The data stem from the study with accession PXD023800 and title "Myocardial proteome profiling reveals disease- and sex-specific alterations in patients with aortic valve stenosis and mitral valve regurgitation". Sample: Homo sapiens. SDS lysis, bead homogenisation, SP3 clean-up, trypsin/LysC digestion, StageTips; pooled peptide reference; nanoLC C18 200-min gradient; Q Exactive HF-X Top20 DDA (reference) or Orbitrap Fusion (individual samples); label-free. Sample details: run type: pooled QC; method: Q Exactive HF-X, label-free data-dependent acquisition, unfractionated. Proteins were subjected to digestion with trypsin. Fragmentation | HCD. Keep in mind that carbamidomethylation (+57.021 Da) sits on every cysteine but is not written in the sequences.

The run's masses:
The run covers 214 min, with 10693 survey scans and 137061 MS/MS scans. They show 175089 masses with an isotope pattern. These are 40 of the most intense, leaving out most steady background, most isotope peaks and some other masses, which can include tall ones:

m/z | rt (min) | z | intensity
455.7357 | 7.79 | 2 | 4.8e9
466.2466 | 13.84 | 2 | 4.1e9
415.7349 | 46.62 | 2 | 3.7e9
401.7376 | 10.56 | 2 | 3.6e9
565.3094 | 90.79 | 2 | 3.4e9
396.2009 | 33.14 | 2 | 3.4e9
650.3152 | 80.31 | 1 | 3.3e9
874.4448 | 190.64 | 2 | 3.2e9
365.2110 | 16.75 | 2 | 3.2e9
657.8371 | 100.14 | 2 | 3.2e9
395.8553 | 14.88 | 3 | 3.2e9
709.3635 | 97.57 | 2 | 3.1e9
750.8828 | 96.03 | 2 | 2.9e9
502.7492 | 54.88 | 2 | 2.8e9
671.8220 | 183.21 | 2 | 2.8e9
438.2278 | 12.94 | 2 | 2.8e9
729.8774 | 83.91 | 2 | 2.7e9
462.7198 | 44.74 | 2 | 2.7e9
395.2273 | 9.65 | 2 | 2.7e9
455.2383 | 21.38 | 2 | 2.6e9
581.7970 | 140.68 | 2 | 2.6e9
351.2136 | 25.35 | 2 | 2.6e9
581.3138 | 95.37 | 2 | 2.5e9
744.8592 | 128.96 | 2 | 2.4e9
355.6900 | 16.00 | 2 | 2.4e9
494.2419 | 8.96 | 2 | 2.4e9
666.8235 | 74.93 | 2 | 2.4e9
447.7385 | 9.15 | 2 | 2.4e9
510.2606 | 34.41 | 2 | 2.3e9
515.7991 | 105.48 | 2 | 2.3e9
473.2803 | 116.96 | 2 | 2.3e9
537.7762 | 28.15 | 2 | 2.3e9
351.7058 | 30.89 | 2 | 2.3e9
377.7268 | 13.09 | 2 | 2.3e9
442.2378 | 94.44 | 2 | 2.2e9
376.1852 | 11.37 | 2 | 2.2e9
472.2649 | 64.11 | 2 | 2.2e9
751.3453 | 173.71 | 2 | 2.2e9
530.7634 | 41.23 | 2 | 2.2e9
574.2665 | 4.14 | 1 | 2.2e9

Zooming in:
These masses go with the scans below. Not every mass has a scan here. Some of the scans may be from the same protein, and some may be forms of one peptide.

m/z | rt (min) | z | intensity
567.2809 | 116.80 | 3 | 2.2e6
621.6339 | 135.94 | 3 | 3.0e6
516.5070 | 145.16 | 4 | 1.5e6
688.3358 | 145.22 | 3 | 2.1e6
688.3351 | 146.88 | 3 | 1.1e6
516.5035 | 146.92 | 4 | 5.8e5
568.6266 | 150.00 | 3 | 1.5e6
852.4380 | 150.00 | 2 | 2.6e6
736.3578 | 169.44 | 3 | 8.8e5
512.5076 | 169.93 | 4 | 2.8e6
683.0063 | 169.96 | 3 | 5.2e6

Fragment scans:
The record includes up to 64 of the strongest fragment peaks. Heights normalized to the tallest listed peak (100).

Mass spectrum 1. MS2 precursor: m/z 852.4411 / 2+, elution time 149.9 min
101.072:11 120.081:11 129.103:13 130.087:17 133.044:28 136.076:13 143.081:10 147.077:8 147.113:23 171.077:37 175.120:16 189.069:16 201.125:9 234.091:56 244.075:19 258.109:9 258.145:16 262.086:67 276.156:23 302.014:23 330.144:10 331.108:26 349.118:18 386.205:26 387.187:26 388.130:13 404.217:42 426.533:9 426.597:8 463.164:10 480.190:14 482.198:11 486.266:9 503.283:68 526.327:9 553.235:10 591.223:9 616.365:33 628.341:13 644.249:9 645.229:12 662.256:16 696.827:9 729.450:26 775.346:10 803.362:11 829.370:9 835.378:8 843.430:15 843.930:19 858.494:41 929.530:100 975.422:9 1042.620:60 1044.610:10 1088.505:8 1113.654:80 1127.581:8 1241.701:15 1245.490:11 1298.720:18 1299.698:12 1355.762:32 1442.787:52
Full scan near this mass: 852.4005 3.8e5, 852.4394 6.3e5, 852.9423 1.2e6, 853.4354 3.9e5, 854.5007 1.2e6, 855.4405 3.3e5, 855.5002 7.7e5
Labelled peaks: 147.113 is y1, 276.156 is y2, 404.217 is y3, 503.283 is y4, 616.365 is y5, 729.450 is y6, 858.494 is y7, 929.530 is y8, 1042.620 is y9, 1113.654 is y10, 1241.701 is y11, 1298.720 is y12, 1355.762 is y13, 1442.787 is y14, 262.086 is b2, 349.118 is b3, 463.164 is b5, 591.223 is b6, 662.256 is b7, 775.346 is b8, 975.422 is b10, 1088.505 is b11, 129.103 is y1-H2O, 130.087 is y1-NH3, 258.145 is y2-H2O, 386.205 is y3-H2O, 387.187 is y3-NH3, 244.075 is b2-H2O, 331.108 is b3-H2O, 388.130 is b4-H2O, 644.249 is b7-H2O, 645.229 is b7-NH3, 133.044 is a1, 234.091 is a2, 843.430 is prec-H2O 2+, 843.930 is prec-NH3 2+, 258.109 is int. QE, 330.144 is int. SGGQ, 101.072 is imm(Q)
Ranking:
* CTSGGQALAELIVQEK (very high, 99%)
From: Myosin-binding protein C, cardiac-type (MYBPC3, Q14896)

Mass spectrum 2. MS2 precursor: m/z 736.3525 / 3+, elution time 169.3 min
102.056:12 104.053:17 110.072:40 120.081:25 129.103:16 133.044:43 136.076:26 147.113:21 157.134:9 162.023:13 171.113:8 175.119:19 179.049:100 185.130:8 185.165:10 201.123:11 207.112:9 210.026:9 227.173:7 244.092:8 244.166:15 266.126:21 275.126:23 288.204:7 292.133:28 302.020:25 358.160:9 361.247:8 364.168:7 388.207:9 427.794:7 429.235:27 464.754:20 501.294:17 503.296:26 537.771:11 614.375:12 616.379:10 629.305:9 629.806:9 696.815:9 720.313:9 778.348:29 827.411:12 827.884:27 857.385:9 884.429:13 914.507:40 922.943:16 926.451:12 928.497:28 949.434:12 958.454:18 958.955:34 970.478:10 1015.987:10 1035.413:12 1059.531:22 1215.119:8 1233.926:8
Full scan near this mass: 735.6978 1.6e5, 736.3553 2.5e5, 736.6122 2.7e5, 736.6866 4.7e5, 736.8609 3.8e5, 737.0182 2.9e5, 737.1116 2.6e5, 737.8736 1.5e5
Labelled peaks: 179.049 is y1, 292.133 is y2, 720.313 is y6, 1035.413 is y9, 275.126 is b2, 388.207 is b3, 501.294 is b4, 614.375 is b5, 429.235 is b7 2+, 928.497 is b8, 464.754 is b8 2+, 1059.531 is b9, 922.943 is b16 2+, 958.454 is b17 2+, 157.134 is int. AL-CO, 185.130 is int. AL, 244.092 is int. NE, 266.126 is int. AGH, 358.160 is int. LED, 102.056 is imm(E), 104.053 is imm(M), 110.072 is imm(H), 133.044 is imm(C(cam)), 136.076 is imm(Y), 958.955 is b17 2+ iso1
Ranking:
* HHLIINEAMLEDAGHYALC (very high, 99%)
From: Myosin-binding protein C, cardiac-type (MYBPC3, Q14896)

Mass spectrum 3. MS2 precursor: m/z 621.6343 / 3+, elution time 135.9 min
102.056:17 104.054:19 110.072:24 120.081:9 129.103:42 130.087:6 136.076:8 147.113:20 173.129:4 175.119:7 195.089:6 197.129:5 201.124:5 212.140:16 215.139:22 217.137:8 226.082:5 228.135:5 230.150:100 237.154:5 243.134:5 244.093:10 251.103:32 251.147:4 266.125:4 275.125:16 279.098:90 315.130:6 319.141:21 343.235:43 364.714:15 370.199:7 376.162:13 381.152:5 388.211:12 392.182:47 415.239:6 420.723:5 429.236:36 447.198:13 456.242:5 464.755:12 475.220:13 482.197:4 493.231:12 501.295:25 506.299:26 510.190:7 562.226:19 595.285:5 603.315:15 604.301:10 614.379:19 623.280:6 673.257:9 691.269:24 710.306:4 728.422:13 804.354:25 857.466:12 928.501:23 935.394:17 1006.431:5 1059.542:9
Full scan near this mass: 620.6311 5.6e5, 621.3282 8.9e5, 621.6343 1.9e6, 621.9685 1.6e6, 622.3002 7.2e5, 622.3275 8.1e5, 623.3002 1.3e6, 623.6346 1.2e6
Against scan 2, the neutral mass is about 344.15 Da lighter. Shared peaks include that scan's b2, b3, b4, b5, b7 2+, b8, b8 2+ and b9. Shifted by that mass: scan 2's y6 to 376.162 (y3 here), y9 to 691.269 (y6 here).
Labelled peaks: 319.141 is y2, 376.162 is y3, 447.198 is y4, 562.226 is y5, 691.269 is y6, 804.354 is y7, 935.394 is y8, 1006.431 is y9, 275.125 is b2, 388.211 is b3, 501.295 is b4, 614.379 is b5, 728.422 is b6, 364.714 is b6 2+, 857.466 is b7, 429.236 is b7 2+, 928.501 is b8, 464.755 is b8 2+, 1059.542 is b9, 673.257 is y6-H2O, 370.199 is b3-H2O, 420.723 is b7-NH3 2+, 456.242 is b8-NH3 2+, 244.093 is int. DAG, 266.125 is int. AGH, 315.130 is int. NEA, 381.152 is int. DAGH, 102.056 is imm(E), 104.054 is imm(M), 110.072 is imm(H), 136.076 is imm(Y)
Ranking:
* HHLIINEAMLEDAGHY (very high, 99%)
From: Myosin-binding protein C, cardiac-type (MYBPC3, Q14896)

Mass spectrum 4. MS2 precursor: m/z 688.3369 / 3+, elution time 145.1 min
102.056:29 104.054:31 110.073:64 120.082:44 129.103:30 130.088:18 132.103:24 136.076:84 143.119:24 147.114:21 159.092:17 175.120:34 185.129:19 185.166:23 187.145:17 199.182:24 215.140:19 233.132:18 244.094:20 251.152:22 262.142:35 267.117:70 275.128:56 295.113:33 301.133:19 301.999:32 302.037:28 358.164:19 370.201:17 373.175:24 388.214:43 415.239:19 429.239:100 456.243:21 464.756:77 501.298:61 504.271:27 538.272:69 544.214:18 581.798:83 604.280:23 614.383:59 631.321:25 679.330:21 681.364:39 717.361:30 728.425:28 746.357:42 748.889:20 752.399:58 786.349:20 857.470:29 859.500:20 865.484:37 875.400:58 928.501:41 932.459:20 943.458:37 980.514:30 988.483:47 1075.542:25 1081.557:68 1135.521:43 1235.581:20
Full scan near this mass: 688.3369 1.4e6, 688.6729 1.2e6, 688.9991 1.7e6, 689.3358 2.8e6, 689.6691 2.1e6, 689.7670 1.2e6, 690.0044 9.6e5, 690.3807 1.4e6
Against scan 2, this peptide measures about 144.05 Da lighter. The peaks in common include scan 2's b2, b3, b4, b5, b7 2+, b8 and b8 2+.
Labelled peaks: 132.103 is y1, 631.321 is y6, 746.357 is y7, 875.400 is y8, 988.483 is y9, 1135.521 is y10, 275.128 is b2, 388.214 is b3, 501.298 is b4, 251.152 is b4 2+, 614.383 is b5, 728.425 is b6, 857.470 is b7, 429.239 is b7 2+, 928.501 is b8, 464.756 is b8 2+, 1075.542 is b9, 538.272 is b9 2+, 185.129 is y2-H2O, 370.201 is b3-H2O, 456.243 is b8-NH3 2+, 244.094 is int. NE, 301.133 is int. HY, 358.164 is int. LED, 102.056 is imm(E), 104.054 is imm(M), 110.073 is imm(H), 136.076 is imm(Y)
Ranking:
* HHLIINEAM(+15.99)LEDAGHYAL (very high, 99%)
From: Myosin-binding protein C, cardiac-type (MYBPC3, Q14896)

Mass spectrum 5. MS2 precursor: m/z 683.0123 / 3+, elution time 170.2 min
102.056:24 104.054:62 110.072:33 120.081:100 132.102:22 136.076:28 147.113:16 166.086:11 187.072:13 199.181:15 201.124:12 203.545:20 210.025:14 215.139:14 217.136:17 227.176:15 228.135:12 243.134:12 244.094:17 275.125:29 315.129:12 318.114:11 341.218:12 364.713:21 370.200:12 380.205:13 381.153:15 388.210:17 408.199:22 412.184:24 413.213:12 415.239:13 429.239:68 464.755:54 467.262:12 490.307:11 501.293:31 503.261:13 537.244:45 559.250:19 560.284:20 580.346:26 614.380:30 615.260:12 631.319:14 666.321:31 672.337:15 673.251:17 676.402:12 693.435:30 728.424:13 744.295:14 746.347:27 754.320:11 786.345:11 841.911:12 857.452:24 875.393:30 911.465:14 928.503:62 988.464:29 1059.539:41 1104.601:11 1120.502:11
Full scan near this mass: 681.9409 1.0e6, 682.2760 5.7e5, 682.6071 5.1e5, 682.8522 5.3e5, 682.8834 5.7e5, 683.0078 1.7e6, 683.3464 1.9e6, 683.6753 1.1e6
Relative to scan 4, the neutral mass is about 15.97 Da lighter. Shared peaks include scan 4's b7 2+, b8, b8 2+, y1, y6, y7, y8 and y9.
Labelled peaks: 132.102 is y1, 503.261 is y4, 560.284 is y5, 631.319 is y6, 746.347 is y7, 875.393 is y8, 988.464 is y9, 275.125 is b2, 388.210 is b3, 501.293 is b4, 614.380 is b5, 728.424 is b6, 364.713 is b6 2+, 857.452 is b7, 429.239 is b7 2+, 928.503 is b8, 464.755 is b8 2+, 1059.539 is b9, 370.200 is b3-H2O, 911.465 is b8-NH3, 187.072 is int. DA, 199.181 is int. LI-CO, 215.139 is int. LE-CO, 227.176 is int. LI, 228.135 is int. IN, 243.134 is int. LE, 244.094 is int. NE, 315.129 is int. NEA, 341.218 is int. IIN, 381.153 is int. DAGH, 102.056 is imm(E), 104.054 is imm(M), 110.072 is imm(H), 136.076 is imm(Y)
Ranking:
* HHLIINEAMLEDAGHYAL (high, 90%)
From: Myosin-binding protein C, cardiac-type (MYBPC3, Q14896)

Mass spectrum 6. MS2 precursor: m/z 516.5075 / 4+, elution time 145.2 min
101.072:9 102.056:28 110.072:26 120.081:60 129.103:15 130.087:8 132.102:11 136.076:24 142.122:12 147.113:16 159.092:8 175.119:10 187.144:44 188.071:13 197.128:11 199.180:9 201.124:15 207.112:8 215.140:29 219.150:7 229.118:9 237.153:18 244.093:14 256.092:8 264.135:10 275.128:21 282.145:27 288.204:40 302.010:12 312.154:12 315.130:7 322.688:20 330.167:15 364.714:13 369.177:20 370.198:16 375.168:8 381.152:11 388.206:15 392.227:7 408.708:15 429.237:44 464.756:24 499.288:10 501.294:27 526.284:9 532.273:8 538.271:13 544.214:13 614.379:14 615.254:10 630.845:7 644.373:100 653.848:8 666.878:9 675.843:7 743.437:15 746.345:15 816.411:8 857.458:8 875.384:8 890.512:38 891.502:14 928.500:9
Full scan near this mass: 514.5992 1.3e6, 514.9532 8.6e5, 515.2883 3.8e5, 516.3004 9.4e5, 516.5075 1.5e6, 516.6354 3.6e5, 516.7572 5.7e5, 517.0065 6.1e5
The same neutral mass as scan 4, in a different charge state and at about the same time. The peaks in common include that scan's b7, b7 2+, b8, b8 2+, b9 2+, y1, y7 and y8.
Labelled peaks: 132.102 is y1, 746.345 is y7, 875.384 is y8, 275.128 is b2, 388.206 is b3, 501.294 is b4, 614.379 is b5, 364.714 is b6 2+, 857.458 is b7, 429.237 is b7 2+, 928.500 is b8, 464.756 is b8 2+, 538.271 is b9 2+, 370.198 is b3-H2O, 244.093 is int. DAG, 315.130 is int. NEA, 381.152 is int. DAGH, 102.056 is imm(E), 110.072 is imm(H), 136.076 is imm(Y)
Ranking:
* HHLIINEAM(+15.99)LEDAGHYAL (very high, 99%)
From: Myosin-binding protein C, cardiac-type (MYBPC3, Q14896)

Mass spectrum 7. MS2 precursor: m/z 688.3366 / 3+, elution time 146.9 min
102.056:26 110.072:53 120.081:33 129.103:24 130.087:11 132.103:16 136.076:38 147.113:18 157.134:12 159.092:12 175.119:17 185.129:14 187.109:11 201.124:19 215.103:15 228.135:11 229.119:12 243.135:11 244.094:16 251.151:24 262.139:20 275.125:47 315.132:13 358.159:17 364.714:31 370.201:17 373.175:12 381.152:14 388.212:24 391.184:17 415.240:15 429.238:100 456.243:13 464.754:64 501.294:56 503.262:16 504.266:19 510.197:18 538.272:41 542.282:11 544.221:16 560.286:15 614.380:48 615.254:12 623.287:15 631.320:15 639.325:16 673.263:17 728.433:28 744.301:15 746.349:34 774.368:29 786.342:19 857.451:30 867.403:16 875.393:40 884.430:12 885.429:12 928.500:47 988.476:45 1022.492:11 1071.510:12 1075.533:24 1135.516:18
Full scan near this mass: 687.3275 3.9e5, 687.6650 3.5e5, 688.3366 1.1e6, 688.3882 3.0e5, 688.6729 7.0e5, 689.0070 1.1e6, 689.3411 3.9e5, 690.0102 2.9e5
The same precursor as scan 4, but 2 min later. The peaks in common include that scan's b9, b9 2+, y1, y6, y7, y8, y9 and y10.
Labelled peaks: 132.103 is y1, 503.262 is y4, 560.286 is y5, 631.320 is y6, 746.349 is y7, 875.393 is y8, 988.476 is y9, 1135.516 is y10, 275.125 is b2, 388.212 is b3, 501.294 is b4, 251.151 is b4 2+, 614.380 is b5, 364.714 is b6 2+, 429.238 is b7 2+, 928.500 is b8, 464.754 is b8 2+, 1075.533 is b9, 538.272 is b9 2+, 185.129 is y2-H2O, 1071.510 is y10-CH4SO, 370.201 is b3-H2O, 456.243 is b8-NH3 2+, 228.135 is int. IN, 243.135 is int. LE, 244.094 is int. NE, 315.132 is int. NEA, 358.159 is int. LED, 381.152 is int. DAGH, 102.056 is imm(E), 110.072 is imm(H), 136.076 is imm(Y)
Ranking:
* HHLIINEAM(+15.99)LEDAGHYAL (very high, 99%)
From: Myosin-binding protein C, cardiac-type (MYBPC3, Q14896)

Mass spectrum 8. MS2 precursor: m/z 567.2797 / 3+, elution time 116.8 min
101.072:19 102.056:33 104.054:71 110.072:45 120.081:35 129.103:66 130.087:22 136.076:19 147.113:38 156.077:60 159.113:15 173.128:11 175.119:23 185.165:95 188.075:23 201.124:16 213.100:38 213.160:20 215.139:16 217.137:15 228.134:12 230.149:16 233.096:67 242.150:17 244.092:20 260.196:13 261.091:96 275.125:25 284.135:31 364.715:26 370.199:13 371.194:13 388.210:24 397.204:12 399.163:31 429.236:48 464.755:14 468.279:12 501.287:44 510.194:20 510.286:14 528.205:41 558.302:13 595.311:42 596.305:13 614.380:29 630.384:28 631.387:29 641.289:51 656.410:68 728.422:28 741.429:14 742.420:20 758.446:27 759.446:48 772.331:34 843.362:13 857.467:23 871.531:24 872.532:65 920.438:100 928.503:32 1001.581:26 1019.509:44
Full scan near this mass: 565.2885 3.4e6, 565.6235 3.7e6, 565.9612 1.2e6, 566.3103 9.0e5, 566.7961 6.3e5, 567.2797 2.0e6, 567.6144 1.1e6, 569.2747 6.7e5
Compared with scan 3, the neutral mass is about 163.06 Da lighter. Shared peaks include that scan's b3, b5, b6, b6 2+, b7, b7 2+, b8 and b8 2+. Moved by the same mass: that scan's y2 to 156.077 (y1 here), y3 to 213.100 (y2 here), y4 to 284.135 (y3 here), y5 to 399.163 (y4 here), y6 to 528.205 (y5 here).
Labelled peaks: 156.077 is y1, 213.100 is y2, 284.135 is y3, 399.163 is y4, 528.205 is y5, 641.289 is y6, 772.331 is y7, 843.362 is y8, 275.125 is b2, 388.210 is b3, 614.380 is b5, 728.422 is b6, 364.715 is b6 2+, 857.467 is b7, 429.236 is b7 2+, 928.503 is b8, 464.755 is b8 2+, 510.194 is y5-H2O, 370.199 is b3-H2O, 244.092 is int. DAG, 102.056 is imm(E), 104.054 is imm(M), 110.072 is imm(H)
Ranking:
* HHLIINEAMLEDAGH (very high, 99%)
From: Myosin-binding protein C, cardiac-type (MYBPC3, Q14896)

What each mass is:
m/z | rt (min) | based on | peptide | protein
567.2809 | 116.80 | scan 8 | HHLIINEAMLEDAGH | MYBPC3
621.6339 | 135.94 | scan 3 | HHLIINEAMLEDAGHY | MYBPC3
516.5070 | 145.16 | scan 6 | HHLIINEAM(+15.99)LEDAGHYAL | MYBPC3
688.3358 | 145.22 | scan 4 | HHLIINEAM(+15.99)LEDAGHYAL | MYBPC3
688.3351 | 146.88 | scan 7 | HHLIINEAM(+15.99)LEDAGHYAL | MYBPC3
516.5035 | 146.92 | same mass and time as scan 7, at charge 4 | HHLIINEAM(+15.99)LEDAGHYAL | MYBPC3
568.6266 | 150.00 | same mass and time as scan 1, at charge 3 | CTSGGQALAELIVQEK | MYBPC3
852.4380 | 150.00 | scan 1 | CTSGGQALAELIVQEK | MYBPC3
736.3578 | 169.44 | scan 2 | HHLIINEAMLEDAGHYALC | MYBPC3
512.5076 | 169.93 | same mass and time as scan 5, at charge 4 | HHLIINEAMLEDAGHYAL | MYBPC3
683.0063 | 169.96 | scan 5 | HHLIINEAMLEDAGHYAL | MYBPC3

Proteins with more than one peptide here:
- Scans 1, 2, 3, 4, 5, 6, 7 and 8: 5 peptides of Myosin-binding protein C, cardiac-type (MYBPC3, Q14896). These scans cover residues 510-543 of its 1274 residues.